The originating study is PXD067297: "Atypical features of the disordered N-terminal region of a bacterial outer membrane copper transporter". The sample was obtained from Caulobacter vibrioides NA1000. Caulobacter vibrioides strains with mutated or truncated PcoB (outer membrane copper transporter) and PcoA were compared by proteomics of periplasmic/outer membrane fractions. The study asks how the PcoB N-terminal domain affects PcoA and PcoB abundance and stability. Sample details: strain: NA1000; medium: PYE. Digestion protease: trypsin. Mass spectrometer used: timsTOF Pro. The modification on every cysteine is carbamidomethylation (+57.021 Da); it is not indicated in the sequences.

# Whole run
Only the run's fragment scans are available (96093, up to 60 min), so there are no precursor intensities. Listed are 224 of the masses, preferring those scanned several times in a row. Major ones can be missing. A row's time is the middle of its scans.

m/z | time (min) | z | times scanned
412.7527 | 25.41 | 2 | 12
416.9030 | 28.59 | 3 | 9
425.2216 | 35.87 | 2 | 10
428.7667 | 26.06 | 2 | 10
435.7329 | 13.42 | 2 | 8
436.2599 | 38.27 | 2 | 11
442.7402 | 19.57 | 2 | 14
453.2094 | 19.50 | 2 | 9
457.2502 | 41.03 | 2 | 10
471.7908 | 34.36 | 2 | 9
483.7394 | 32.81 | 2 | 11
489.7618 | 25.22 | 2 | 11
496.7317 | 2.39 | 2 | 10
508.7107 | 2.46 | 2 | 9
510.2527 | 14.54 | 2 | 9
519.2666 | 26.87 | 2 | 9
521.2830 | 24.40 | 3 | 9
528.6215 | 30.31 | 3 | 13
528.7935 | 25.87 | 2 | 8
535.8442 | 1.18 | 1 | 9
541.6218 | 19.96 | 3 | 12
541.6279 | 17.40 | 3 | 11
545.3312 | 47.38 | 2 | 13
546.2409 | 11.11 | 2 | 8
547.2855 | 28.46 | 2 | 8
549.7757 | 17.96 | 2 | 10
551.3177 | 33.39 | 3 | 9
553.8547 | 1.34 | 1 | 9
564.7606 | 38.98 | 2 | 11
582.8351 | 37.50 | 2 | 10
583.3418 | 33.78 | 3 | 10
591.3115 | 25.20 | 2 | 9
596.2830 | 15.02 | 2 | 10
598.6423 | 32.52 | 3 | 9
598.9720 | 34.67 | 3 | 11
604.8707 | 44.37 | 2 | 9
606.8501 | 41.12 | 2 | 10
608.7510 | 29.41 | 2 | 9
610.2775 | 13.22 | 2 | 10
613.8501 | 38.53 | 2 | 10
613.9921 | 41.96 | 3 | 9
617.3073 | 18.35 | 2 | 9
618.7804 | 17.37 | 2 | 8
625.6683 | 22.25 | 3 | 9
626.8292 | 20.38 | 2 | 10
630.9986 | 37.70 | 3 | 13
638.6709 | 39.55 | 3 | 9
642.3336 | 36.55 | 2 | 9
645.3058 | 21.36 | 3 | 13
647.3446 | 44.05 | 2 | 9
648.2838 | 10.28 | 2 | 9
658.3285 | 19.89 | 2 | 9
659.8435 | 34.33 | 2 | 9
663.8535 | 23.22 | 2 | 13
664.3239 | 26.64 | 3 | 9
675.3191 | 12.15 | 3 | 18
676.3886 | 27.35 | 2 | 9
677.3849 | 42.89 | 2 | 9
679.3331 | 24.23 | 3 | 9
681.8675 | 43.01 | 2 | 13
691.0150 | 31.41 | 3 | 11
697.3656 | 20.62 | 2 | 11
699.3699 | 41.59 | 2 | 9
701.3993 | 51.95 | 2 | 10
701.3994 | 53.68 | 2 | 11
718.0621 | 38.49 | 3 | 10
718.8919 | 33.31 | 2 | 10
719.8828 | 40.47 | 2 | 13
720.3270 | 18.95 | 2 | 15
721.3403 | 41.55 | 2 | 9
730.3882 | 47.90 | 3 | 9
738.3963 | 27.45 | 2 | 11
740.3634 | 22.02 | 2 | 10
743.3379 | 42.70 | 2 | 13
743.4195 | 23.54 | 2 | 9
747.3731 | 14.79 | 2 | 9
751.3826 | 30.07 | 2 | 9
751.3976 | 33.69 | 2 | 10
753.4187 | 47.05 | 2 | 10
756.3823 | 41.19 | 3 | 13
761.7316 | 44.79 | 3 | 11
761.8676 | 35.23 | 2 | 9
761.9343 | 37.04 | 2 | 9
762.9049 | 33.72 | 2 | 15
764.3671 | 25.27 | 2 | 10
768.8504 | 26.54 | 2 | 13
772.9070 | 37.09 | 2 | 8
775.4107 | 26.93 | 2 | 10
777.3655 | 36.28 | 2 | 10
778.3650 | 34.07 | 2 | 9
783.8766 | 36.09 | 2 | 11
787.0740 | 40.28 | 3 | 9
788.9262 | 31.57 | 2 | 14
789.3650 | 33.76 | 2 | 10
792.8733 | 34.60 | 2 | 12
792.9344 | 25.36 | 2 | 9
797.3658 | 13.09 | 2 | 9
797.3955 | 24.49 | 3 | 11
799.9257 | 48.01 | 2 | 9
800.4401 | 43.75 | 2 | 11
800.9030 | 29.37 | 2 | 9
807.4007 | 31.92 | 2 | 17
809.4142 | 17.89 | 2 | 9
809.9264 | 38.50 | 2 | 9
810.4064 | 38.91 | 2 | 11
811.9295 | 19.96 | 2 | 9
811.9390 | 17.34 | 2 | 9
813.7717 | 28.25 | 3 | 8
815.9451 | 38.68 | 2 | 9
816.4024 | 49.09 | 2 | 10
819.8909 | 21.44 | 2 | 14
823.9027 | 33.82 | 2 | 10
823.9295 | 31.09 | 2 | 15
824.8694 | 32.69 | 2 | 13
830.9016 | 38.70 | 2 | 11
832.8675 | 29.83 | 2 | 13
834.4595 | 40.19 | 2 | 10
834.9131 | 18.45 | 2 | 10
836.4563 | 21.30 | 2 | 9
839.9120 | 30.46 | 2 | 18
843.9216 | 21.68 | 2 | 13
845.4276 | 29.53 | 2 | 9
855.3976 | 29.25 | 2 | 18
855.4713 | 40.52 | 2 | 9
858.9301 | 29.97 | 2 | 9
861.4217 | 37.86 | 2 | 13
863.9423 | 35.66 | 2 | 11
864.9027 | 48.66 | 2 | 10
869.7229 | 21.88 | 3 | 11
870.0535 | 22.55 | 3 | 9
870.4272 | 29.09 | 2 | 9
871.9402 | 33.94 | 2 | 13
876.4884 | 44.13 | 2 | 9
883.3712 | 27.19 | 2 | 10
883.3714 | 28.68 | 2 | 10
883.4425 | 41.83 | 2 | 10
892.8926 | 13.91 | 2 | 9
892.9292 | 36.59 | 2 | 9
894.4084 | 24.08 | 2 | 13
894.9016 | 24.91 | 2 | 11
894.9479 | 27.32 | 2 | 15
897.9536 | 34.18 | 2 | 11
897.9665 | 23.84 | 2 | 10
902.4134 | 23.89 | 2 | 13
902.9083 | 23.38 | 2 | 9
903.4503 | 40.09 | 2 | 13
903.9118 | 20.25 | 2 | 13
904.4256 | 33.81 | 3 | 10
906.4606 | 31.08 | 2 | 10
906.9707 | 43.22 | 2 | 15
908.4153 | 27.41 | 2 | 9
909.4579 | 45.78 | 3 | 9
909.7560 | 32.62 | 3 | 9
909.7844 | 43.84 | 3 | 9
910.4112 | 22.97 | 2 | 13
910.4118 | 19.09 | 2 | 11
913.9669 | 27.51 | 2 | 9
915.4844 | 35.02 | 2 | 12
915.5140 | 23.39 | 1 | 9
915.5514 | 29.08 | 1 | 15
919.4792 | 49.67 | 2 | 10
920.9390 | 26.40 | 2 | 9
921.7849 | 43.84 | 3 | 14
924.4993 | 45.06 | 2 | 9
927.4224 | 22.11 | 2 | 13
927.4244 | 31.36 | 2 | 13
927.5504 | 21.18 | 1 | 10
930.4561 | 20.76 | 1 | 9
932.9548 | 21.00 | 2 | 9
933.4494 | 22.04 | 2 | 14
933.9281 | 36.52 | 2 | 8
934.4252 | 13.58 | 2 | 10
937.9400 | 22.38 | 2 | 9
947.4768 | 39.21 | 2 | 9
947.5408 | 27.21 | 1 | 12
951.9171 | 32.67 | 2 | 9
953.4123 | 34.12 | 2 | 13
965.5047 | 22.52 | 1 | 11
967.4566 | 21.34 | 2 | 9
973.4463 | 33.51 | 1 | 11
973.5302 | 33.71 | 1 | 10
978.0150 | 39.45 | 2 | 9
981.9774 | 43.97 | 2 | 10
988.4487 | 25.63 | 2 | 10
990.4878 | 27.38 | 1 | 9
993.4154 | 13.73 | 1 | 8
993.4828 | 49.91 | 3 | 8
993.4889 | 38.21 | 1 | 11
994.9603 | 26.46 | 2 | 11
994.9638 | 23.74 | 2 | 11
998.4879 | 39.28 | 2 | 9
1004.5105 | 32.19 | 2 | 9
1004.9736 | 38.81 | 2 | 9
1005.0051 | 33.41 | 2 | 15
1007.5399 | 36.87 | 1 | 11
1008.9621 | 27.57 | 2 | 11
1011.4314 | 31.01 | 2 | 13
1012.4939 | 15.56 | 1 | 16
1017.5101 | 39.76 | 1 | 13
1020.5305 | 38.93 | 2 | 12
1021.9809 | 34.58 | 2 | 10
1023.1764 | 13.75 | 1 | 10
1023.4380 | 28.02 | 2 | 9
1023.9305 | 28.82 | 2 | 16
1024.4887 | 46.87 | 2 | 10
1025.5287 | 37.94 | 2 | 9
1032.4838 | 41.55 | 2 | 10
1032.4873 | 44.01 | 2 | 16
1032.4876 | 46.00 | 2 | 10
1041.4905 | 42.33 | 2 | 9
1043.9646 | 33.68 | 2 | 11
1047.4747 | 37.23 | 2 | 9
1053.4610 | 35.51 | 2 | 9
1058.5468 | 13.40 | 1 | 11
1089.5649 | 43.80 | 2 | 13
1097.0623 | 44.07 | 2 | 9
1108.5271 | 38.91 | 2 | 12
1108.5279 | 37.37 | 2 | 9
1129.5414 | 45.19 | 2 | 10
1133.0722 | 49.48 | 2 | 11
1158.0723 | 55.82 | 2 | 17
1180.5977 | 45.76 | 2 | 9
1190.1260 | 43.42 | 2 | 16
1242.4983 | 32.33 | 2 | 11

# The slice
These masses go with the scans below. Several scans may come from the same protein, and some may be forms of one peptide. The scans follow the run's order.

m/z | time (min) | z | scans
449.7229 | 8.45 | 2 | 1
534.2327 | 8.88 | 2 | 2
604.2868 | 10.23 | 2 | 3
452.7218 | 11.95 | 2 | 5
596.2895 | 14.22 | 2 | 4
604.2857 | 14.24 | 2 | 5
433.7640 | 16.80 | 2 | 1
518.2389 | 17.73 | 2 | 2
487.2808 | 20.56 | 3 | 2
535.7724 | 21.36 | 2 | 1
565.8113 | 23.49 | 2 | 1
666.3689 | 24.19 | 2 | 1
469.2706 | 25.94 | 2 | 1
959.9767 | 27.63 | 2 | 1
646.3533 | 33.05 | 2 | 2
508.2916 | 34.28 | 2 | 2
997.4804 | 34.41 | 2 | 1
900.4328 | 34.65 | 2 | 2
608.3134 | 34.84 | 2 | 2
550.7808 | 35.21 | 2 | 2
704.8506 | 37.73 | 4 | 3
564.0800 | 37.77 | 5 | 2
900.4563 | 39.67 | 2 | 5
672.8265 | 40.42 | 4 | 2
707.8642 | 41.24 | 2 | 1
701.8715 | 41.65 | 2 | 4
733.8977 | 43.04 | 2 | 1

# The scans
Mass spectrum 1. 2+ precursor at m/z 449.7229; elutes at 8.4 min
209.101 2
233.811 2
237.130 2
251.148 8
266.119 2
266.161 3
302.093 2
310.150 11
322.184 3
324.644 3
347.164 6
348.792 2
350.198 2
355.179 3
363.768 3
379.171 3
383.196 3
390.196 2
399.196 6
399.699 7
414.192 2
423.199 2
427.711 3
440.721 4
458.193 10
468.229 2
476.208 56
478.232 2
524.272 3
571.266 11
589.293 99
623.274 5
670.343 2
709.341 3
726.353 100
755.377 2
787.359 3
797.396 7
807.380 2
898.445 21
Labelled peaks:
y6: 726.353
y5: 589.293
y4: 476.208
b3: 310.150
y4-H2O: 458.193
internal HL: 251.148
y7: 797.396
y3: 347.164
y7^2: 399.196
prec-H2O^2: 440.721
internal AH: 209.101
y7-H2O^2: 390.196
Rank 1: TAHLEGDR, almost certain, 99%

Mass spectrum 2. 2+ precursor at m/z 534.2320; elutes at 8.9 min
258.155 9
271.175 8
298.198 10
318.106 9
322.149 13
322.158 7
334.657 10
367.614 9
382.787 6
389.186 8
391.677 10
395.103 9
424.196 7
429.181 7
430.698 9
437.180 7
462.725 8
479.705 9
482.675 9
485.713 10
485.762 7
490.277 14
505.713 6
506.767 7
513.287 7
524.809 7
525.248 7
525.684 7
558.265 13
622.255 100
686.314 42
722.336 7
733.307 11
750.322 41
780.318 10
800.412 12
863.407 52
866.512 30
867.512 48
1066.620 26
Labelled peaks:
y5: 622.255
y7: 863.407
y6: 750.322
y5-CH4SO: 558.265
y6-NH3: 733.307
y2-CH4SO: 258.155
internal M[+15.9949]IQ: 389.186
b4-NH3: 429.181
y2: 322.158
y3: 437.180
Rank 1: GM[+15.9949]IQGQDM[+15.9949]R, almost certain, 99%

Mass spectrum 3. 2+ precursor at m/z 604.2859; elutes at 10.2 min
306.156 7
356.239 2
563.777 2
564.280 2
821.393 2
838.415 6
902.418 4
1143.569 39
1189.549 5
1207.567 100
Labelled peaks:
prec: 1207.567
y2: 306.156
b8-CH4SO: 838.415
b8: 902.418
Rank 1: RGM[+15.9949]IQGQDMR, about even, 60%

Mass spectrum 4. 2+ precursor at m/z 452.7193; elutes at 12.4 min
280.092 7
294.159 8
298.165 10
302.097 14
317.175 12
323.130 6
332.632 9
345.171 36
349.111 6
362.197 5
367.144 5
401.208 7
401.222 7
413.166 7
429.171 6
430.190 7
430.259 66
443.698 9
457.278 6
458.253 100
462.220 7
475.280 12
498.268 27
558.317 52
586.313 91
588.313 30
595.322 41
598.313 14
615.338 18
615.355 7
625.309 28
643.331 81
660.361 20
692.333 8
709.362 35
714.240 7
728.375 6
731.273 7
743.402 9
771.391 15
Labelled peaks:
b4: 458.253
b5: 586.313
b6: 643.331
a4: 430.259
a5: 558.317
b3: 345.171
a6: 615.338
b7: 771.391
y3-NH3: 302.097
a3: 317.175
y4-H2O: 429.171
Rank 1: RGMIQGQD, highly likely, 95%

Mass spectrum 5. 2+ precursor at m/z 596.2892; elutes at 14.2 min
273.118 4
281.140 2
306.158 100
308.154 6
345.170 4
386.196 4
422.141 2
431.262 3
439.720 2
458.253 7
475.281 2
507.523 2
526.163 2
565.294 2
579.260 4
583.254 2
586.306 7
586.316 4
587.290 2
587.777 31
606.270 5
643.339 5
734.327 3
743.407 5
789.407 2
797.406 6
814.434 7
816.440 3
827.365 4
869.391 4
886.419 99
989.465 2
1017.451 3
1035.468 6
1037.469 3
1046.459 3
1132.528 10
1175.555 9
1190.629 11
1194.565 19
Relative to scan 4, this peptide measures about 287.14 Da heavier. Shared peaks include that scan's b3, b4, b5 and b6.
Labelled peaks:
y2: 306.158
b8: 886.419
prec-NH3^2: 587.777
b4: 458.253
y9: 1035.468
y5: 606.270
b6: 643.339
b8-NH3: 869.391
b5: 586.316
b3: 345.170
b7^2: 386.196
y6: 734.327
b9: 1017.451
a9: 989.465
prec-H2O^2: 587.290
Rank 1: RGMIQGQDMR, almost certain, 99%

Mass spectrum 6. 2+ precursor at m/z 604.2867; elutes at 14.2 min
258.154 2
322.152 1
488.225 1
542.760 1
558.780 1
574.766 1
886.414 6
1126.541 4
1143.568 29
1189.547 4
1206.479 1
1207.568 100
Labelled peaks:
prec: 1207.568
b8: 886.414
y2-CH4SO: 258.154
y2: 322.152
Rank 1: RGMIQGQDM[+15.9949]R, about even, 60%

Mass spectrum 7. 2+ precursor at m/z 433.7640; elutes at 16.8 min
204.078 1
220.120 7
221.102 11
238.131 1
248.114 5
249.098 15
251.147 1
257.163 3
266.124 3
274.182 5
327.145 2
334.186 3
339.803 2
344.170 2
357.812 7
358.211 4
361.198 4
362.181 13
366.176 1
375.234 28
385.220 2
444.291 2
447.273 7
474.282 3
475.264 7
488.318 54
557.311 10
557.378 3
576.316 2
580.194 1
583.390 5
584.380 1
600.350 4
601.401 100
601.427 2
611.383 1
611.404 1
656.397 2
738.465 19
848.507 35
Labelled peaks:
y5: 601.401
y4: 488.318
y3: 375.234
y6: 738.465
b2-NH3: 249.098
b3-NH3: 362.181
b4-NH3: 475.264
y5-H2O: 583.390
b2-H2O: 248.114
y3-NH3: 358.211
b3-H2O: 361.198
b2: 266.124
b4-H2O: 474.282
y2-NH3: 257.163
b5-NH3: 576.316
y5-NH3: 584.380
a2: 238.131
internal HL: 251.147
Rank 1: QHLITVR, almost certain, 99%

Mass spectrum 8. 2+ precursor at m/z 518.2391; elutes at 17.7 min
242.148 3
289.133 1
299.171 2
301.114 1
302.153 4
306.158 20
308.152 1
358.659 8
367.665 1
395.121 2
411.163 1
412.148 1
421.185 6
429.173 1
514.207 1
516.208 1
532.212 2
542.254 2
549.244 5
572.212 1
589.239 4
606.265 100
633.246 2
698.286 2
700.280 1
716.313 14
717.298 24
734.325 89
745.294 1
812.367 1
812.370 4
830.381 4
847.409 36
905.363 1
Compared with scan 5, the neutral mass is about 156.10 Da lighter. Recurring here: that scan's y2, y5 and y6. Shifted by that mass: scan 5's b4 to 302.153 (b3 here).
Labelled peaks:
y5: 606.265
y6: 734.325
y7: 847.409
y6-NH3: 717.298
y2: 306.158
y6-H2O: 716.313
y6-H2O^2: 358.659
y3: 421.185
y4: 549.244
y5-NH3: 589.239
b3: 302.153
y7-NH3: 830.381
internal IQ: 242.148
y4-NH3: 532.212
internal IQG: 299.171
y6^2: 367.665
internal QGQD: 429.173
internal GQD: 301.114
y2-NH3: 289.133
Rank 1: GMIQGQDMR, almost certain, 99%

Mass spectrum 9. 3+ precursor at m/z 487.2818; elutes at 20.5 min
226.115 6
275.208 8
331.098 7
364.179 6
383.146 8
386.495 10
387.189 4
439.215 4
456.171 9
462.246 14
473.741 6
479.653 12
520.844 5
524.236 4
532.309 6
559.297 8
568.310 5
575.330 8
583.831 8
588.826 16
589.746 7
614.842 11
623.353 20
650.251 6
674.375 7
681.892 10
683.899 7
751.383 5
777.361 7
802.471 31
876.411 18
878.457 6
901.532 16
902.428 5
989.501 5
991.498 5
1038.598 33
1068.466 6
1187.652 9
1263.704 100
Labelled peaks:
y11: 1263.704
y9: 1038.598
y7: 802.471
y11-H2O^2: 623.353
y8: 901.532
internal VPQH: 462.246
y12^2: 681.892
b5: 559.297
y2: 275.208
y10^2: 583.831
Rank 1: PVPQHVADEVIKK, almost certain, 99%

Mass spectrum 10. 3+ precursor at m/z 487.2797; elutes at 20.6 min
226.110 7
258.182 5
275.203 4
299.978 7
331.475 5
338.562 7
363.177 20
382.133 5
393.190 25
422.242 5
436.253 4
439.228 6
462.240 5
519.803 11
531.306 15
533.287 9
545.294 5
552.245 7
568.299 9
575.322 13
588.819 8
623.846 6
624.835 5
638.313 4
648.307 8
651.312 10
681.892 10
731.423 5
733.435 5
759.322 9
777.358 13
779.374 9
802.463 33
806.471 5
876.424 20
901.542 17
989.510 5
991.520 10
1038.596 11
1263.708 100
Same precursor as scan 9 and at about the same time. Shared peaks include scan 9's y2, y7, y8, y9, y11 and y12^2.
Labelled peaks:
y11: 1263.708
y7: 802.463
internal PQH: 363.177
y8: 901.542
y10-NH3^2: 575.322
y9^2: 519.803
y9: 1038.596
y12^2: 681.892
internal PQHVA: 533.287
internal PQHVAD: 648.307
y11-NH3^2: 623.846
b4: 422.242
y6: 731.423
y2-NH3: 258.182
y2: 275.203
Rank 1: PVPQHVADEVIKK, almost certain, 99%

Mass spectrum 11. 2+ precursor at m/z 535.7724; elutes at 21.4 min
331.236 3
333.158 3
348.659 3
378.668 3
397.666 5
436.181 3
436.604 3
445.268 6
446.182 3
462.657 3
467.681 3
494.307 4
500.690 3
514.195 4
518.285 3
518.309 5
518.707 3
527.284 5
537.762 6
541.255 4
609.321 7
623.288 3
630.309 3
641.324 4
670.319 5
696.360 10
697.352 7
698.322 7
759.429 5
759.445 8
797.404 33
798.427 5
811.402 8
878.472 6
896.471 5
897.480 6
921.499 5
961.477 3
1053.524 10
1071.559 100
Labelled peaks:
y7: 797.404
y6: 696.360
y5: 609.321
y8-H2O: 878.472
y8: 896.471
y4: 494.307
y3: 331.236
Rank 1: SSVTSDYALK, almost certain, 99%

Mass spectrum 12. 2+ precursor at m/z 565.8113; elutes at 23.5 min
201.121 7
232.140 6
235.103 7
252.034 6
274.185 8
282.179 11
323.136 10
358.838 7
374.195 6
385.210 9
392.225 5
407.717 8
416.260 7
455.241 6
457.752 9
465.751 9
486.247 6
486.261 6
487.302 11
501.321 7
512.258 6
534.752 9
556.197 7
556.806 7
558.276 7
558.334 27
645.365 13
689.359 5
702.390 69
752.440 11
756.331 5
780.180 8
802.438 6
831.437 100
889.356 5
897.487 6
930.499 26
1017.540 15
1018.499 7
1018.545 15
Labelled peaks:
y8: 831.437
y7: 702.390
y5: 558.334
y9: 930.499
y10: 1017.540
y10 isotope: 1018.545
y6: 645.365
b3-H2O: 282.179
y9^2: 465.751
y2: 274.185
b2: 201.121
prec-H2O^2: 556.806
y4: 501.321
b5: 486.261
Rank 1: ISVEGSGVQVR, almost certain, 99%

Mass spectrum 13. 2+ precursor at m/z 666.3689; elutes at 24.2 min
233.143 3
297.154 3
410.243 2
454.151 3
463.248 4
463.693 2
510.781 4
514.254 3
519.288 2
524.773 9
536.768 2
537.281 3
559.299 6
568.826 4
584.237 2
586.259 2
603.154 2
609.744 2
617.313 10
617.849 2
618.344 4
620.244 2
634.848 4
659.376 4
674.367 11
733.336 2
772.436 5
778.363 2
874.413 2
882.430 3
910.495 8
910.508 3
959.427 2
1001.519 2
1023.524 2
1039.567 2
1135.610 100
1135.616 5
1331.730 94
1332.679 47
Compared with scan 10, the neutral mass is about 128.09 Da lighter. Moved by the same mass, divided by the ion's charge: that scan's y7 to 674.367 (y6 here), y9 to 910.495 (y8 here), y11 to 1135.610 (y10 here), y12^2 to 617.849 (y11^2 here).
Labelled peaks:
y10: 1135.610
prec: 1331.730
y6: 674.367
y8: 910.495
b5: 559.299
y9-H2O^2: 510.781
b10^2: 536.768
y11^2: 617.849
Rank 1: PVPQHVADEVIK, almost certain, 98%

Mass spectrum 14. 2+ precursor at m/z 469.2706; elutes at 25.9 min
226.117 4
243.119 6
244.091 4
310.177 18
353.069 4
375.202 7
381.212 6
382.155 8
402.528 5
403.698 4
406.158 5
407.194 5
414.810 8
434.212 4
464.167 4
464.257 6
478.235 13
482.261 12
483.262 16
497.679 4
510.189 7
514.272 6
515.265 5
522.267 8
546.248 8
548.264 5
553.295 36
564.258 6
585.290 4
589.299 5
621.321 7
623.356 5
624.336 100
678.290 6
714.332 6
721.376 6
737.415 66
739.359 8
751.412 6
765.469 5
Labelled peaks:
y6: 624.336
y7: 737.415
y5: 553.295
y2: 310.177
y4: 482.261
y4-H2O: 464.257
y3: 381.212
internal ATAY: 407.194
Rank 1: SLIAATAYK, almost certain, 99%

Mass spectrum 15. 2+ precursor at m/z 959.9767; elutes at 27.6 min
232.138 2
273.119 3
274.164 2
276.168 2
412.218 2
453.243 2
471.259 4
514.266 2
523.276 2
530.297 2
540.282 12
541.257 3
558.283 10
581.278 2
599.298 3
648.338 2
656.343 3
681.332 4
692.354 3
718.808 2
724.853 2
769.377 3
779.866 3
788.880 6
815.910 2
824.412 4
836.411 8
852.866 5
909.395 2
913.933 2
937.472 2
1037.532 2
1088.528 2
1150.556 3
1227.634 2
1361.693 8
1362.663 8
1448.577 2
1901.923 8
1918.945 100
Labelled peaks:
prec: 1918.945
b6-H2O: 540.282
b6: 558.283
y14: 1361.693
y8: 836.411
y16^2: 788.880
b5: 471.259
y17^2: 824.412
y14^2: 681.332
y11: 1150.556
y16-H2O^2: 779.866
b9: 769.377
b6-NH3: 541.257
y6: 692.354
y2: 276.168
b5-H2O: 453.243
y15^2: 724.853
Rank 1: GTLAQSPGGNSLGSSTLDTR, highly likely, 90%

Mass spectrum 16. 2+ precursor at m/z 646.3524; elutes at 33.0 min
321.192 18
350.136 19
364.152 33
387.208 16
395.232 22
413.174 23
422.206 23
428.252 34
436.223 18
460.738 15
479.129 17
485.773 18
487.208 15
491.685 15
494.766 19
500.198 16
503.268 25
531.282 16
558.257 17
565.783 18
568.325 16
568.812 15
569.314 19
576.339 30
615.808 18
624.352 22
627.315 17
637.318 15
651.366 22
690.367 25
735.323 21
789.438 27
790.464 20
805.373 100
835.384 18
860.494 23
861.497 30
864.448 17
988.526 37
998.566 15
Labelled peaks:
y9: 988.526
internal VNLT: 428.252
y5: 576.339
y7: 789.438
y6: 690.367
b5: 503.268
y8: 860.494
y7^2: 395.232
y9^2: 494.766
y9-H2O^2: 485.773
Rank 1: VGFQAVNLTNTK, highly likely, 90%

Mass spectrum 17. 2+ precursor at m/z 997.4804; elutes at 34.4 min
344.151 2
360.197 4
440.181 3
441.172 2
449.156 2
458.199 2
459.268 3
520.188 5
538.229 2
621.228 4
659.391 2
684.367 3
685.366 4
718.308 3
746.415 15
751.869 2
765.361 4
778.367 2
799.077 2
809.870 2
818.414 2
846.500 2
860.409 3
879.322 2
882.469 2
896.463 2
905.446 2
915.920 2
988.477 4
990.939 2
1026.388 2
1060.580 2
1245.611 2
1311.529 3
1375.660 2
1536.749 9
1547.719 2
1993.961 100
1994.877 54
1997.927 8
Labelled peaks:
prec: 1993.961
y8: 746.415
y15: 1536.749
prec-H2O^2: 988.477
y4: 360.197
y5: 459.268
b5-H2O: 440.181
y17-H2O^2: 860.409
b7: 718.308
y7: 659.391
y11: 1060.580
b4: 344.151
b6-NH3: 538.229
b5-NH3: 441.172
b5: 458.199
Rank 1: NAASNPYDTSQVSSLVGGAR, highly likely, 90%
Probable co-eluting peptide: LRLEGDPTSFEETAGDEE, 2+, precursor 997.95. Ions: y5 520.188, b6 684.367, y8 879.322, b8 882.469, y9 1026.388, b11 1245.611, y12 1311.529

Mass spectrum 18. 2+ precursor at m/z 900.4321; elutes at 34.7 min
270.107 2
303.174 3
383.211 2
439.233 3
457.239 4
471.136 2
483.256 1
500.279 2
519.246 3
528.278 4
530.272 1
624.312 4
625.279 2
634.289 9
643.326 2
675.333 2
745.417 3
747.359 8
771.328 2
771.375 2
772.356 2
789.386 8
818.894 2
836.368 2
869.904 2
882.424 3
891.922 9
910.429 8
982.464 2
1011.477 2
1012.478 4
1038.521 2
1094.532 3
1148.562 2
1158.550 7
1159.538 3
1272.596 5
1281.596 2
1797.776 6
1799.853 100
Labelled peaks:
prec: 1799.853
y6: 634.289
prec-NH3^2: 891.922
y7: 747.359
b8: 789.386
y8: 910.429
y10: 1158.550
y11: 1272.596
b6: 528.278
b5: 457.239
b7-H2O: 624.312
y5: 519.246
b5-H2O: 439.233
y3: 303.174
b8-H2O: 771.375
b8-NH3: 772.356
b12: 1281.596
y9: 1011.477
b11-H2O: 1148.562
a6: 500.279
Rank 1: GLGTQANFTYIDSEGAR, almost certain, 99%

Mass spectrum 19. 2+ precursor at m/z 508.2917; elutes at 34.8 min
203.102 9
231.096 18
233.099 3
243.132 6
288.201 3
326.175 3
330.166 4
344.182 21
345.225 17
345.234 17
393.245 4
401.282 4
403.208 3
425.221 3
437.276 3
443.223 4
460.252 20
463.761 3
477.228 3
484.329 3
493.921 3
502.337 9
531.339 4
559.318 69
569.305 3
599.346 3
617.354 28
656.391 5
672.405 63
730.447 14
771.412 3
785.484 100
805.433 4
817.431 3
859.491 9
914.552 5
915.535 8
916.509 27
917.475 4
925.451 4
Labelled peaks:
y7: 785.484
y5: 559.318
y6: 672.405
b3: 344.182
y4: 460.252
b2: 231.096
y3: 345.225
a2: 203.102
internal EI: 243.132
y7^2: 393.245
y4-NH3: 443.223
b3-H2O: 326.175
y2: 288.201
Rank 1: TEILVDGLR, almost certain, 99%

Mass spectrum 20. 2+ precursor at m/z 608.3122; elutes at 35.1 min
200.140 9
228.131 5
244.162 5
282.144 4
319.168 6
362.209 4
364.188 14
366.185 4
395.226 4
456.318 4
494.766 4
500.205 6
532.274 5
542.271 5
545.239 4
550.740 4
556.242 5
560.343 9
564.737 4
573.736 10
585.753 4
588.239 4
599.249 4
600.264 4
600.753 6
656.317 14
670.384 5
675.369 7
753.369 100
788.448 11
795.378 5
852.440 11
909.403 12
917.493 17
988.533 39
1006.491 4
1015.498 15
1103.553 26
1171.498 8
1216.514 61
Labelled peaks:
y7: 753.369
y9: 1015.498
b3: 364.188
y6: 656.317
y8: 852.440
y4: 542.271
internal VYV: 362.209
Rank 1: TVYVPGGFGYR, almost certain, 99%
Probable co-eluting peptide: NLAEIDAITAGK, 2+, precursor 608.33. Ions: y6 560.343, y7 675.369, y8 788.448, y9 917.493, y10 988.533

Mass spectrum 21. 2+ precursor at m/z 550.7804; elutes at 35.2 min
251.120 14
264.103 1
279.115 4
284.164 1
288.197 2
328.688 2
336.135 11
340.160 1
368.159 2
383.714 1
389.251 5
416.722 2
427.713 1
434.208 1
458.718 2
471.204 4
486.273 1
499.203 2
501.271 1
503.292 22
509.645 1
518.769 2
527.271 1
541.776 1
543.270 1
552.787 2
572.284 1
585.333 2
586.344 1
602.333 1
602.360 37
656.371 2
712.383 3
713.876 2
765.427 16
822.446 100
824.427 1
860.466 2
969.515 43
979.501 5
Labelled peaks:
y7: 822.446
y8: 969.515
y5: 602.360
y4: 503.292
y6: 765.427
a2: 251.120
b3: 336.135
y3: 389.251
b2: 279.115
a4: 471.204
b4: 499.203
y5-NH3: 585.333
internal FGY: 368.159
y4-NH3: 486.273
prec-H2O^2: 541.776
Rank 1: MFGYVNTLR, almost certain, 99%

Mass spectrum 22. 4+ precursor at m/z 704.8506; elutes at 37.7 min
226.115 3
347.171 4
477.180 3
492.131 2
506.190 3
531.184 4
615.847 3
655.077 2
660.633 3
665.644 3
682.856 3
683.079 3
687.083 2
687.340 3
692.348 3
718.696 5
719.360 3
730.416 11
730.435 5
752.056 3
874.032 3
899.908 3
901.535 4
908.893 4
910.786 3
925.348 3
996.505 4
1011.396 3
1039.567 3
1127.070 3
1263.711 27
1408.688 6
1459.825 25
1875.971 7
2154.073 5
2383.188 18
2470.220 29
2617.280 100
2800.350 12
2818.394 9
Labelled peaks:
y22: 2617.280
y21: 2470.220
y11: 1263.711
y13: 1459.825
y20: 2383.188
y13^2: 730.416
prec^2: 1408.688
b3: 347.171
y8: 901.535
internal DHYD: 531.184
y22^4: 655.077
Rank 1: AQFSMVYDHYDPVPQHVADEVIKK, highly likely, 90%

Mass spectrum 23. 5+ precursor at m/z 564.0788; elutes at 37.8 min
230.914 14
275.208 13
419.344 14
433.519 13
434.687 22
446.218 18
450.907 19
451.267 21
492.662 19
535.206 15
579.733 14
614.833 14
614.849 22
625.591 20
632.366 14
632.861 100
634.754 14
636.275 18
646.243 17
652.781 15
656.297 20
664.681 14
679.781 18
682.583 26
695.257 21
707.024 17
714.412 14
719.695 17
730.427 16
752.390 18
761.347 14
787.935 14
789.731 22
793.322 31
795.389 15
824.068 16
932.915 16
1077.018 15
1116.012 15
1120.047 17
Labelled peaks:
y8^2: 451.267
y13^2: 730.427
y21^3: 824.068
y18^2: 1077.018
y11^2: 632.366
y6-NH3: 714.412
y14^2: 787.935
y2: 275.208
Rank 1: AQFSMVYDHYDPVPQHVADEVIKK, highly likely, 90%

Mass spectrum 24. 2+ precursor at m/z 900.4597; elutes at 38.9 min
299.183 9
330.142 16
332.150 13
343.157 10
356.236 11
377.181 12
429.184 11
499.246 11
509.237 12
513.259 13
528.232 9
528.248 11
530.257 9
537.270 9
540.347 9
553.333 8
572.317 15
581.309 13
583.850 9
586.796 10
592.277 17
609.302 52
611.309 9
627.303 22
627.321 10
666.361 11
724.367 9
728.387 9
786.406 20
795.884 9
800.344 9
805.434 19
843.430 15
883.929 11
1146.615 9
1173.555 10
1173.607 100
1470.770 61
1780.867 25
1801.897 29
Labelled peaks:
y12: 1173.607
y15: 1470.770
b6-H2O: 609.302
b6: 627.303
y16^2: 786.406
y8: 805.434
b3: 330.142
y17^2: 843.430
b5: 528.248
y11-NH3^2: 530.257
b7: 724.367
Rank 1: NNTPTVPAAELAFGNGAR, highly likely, 90%

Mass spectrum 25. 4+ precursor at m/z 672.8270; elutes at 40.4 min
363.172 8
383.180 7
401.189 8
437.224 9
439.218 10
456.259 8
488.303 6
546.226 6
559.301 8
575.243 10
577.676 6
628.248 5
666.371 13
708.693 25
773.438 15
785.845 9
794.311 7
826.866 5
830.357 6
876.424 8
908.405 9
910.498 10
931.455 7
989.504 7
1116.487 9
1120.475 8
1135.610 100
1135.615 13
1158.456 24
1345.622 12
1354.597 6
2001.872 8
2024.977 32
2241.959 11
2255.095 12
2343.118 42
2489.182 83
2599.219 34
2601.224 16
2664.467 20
Compared with scan 22, the neutral mass is about 128.09 Da lighter. Moved by the same mass, divided by the ion's charge: that scan's y8 to 773.438 (y7 here), y11 to 1135.610 (y10 here), y13^2 to 666.371 (y12^2 here), y20 to 2255.095 (y19 here), y22 to 2489.182 (y21 here).
Labelled peaks:
y10: 1135.610
y21: 2489.182
y22-H2O: 2599.219
y17: 2024.977
y18^3: 708.693
y7: 773.438
y12^2: 666.371
y19: 2255.095
y8: 910.498
y10-H2O^2: 559.301
y16^2: 931.455
y4: 488.303
Rank 1: AQFSMVYDHYDPVPQHVADEVIK, highly likely, 90%

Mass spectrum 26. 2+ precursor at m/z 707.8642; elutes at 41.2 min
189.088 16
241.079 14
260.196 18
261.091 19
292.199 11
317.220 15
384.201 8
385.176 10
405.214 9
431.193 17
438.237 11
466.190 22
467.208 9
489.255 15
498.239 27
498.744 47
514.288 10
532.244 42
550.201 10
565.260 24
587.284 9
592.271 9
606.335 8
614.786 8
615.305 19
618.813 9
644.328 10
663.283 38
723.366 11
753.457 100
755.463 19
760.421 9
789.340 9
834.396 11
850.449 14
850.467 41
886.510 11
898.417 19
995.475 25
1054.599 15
Labelled peaks:
y8: 850.467
b5: 565.260
b4: 466.190
b2: 189.088
y3: 317.220
Rank 1: TSYNVAALYDLGK, highly likely, 90%

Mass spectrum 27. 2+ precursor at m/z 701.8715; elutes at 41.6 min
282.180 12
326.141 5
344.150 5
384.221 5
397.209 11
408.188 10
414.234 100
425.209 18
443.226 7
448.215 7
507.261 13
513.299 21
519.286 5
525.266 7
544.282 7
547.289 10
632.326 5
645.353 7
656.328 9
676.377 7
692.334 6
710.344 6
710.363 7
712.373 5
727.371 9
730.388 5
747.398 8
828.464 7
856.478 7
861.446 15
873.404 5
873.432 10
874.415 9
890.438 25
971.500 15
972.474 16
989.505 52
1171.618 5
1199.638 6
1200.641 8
Labelled peaks:
y4: 414.234
b10: 989.505
b9: 890.438
y5: 513.299
b5-H2O: 425.209
b10-NH3: 972.474
y8: 861.446
b10-H2O: 971.500
internal PLA: 282.180
y4-NH3: 397.209
b7: 656.328
b8: 727.371
y7: 747.398
b12 isotope: 1200.641
b5: 443.226
y6: 676.377
b6-NH3: 525.266
internal VNAY: 448.215
b12: 1199.638
b8-NH3: 710.344
b4-H2O: 326.141
internal VVNA: 384.221
b9-NH3: 873.404
b4: 344.150
y7-NH3: 730.388
Rank 1: GNATVVNAYVPLAN, almost certain, 99%

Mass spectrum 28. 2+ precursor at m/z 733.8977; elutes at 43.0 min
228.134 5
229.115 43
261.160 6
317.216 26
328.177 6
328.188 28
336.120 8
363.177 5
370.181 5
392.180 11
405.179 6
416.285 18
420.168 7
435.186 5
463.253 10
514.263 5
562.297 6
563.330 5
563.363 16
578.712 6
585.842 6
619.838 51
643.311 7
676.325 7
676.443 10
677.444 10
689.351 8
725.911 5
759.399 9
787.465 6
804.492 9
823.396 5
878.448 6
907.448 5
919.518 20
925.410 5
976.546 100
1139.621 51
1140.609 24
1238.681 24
Labelled peaks:
y9: 976.546
y10: 1139.621
y11^2: 619.838
b2: 229.115
b3: 328.188
y3: 317.216
y11: 1238.681
y8: 919.518
y4: 416.285
y5: 563.363
internal EVY: 392.180
y6: 676.443
y7: 804.492
internal YGD: 336.120
y7-NH3: 787.465
internal LF: 261.160
internal VYGD: 435.186
Rank 1: VEVYGDQLFVVAK, highly likely, 85%; else IDVYGDQLFVVAK, less likely, 10%
More than one sequence is compatible with the scan.

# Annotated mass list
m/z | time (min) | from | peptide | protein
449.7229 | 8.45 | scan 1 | TAHLEGDR | Magnesium and cobalt transport protein CorA (A0A0H3CBZ0)
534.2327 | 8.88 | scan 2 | GM[+15.9949]IQGQDM[+15.9949]R | fusA
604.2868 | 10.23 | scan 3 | RGM[+15.9949]IQGQDMR (uncertain) | fusA, if the peptide is right
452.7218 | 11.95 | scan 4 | RGMIQGQD | fusA
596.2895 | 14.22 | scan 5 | RGMIQGQDMR | fusA
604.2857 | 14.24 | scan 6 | RGMIQGQDM[+15.9949]R (uncertain) | fusA, if the peptide is right
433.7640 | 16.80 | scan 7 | QHLITVR | Magnesium and cobalt transport protein CorA (A0A0H3CBZ0)
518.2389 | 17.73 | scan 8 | GMIQGQDMR | fusA
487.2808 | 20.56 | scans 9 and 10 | PVPQHVADEVIKK | fusA
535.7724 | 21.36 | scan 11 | SSVTSDYALK | TonB-dependent receptor (A0A0H3C7W6)
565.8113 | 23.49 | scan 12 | ISVEGSGVQVR | TonB-dependent receptor (A0A0H3C7W6)
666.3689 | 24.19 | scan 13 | PVPQHVADEVIK | fusA
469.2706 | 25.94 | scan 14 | SLIAATAYK | Magnesium and cobalt transport protein CorA (A0A0H3CBZ0)
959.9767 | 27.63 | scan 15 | GTLAQSPGGNSLGSSTLDTR | TonB-dependent receptor (A0A0H3C7W6)
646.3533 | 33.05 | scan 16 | VGFQAVNLTNTK | TonB-dependent receptor (A0A0H3C7W6)
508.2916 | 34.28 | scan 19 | TEILVDGLR | Magnesium and cobalt transport protein CorA (A0A0H3CBZ0)
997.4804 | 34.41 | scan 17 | NAASNPYDTSQVSSLVGGAR | TonB-dependent receptor (A0A0H3C7W6)
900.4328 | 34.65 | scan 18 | GLGTQANFTYIDSEGAR | TonB-dependent receptor (A0A0H3C7W6)
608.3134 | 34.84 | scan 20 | TVYVPGGFGYR | TonB-dependent receptor (A0A0H3C7W6)
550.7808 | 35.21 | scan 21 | MFGYVNTLR | fusA
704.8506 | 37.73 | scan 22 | AQFSMVYDHYDPVPQHVADEVIKK | fusA
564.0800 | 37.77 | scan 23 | AQFSMVYDHYDPVPQHVADEVIKK | fusA
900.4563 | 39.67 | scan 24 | NNTPTVPAAELAFGNGAR | TonB-dependent receptor (A0A0H3C7W6)
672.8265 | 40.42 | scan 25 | AQFSMVYDHYDPVPQHVADEVIK | fusA
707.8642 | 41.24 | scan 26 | TSYNVAALYDLGK | TonB-dependent receptor (A0A0H3C7W6)
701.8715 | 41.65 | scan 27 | GNATVVNAYVPLAN | fusA
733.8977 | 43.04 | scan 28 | VEVYGDQLFVVAK | Magnesium and cobalt transport protein CorA (A0A0H3CBZ0)

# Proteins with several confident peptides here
- Scans 1, 7, 14, 19 and 28: 5 peptides of Magnesium and cobalt transport protein CorA (CCNA_03285, A0A0H3CBZ0). These scans cover residues 2-10, 72-92, 105-111 and 232-240 of its 322 residues.
- Scans 2, 4, 5, 8, 9, 10, 13, 21, 22, 23, 25 and 27: 9 peptides of Elongation factor G (fusA, B8H414). These scans cover residues 628-660 and 667-690 of its 692 residues. Scans 3 and 6 may belong here too.
- Scans 11, 12, 15, 16, 17, 18, 20, 24 and 26: 9 peptides of TonB-dependent receptor (CCNA_00827, A0A0H3C7W6). These scans cover residues 107-117, 255-265, 335-354, 359-368, 632-649, 822-858, 869-881 and 929-940 of its 975 residues.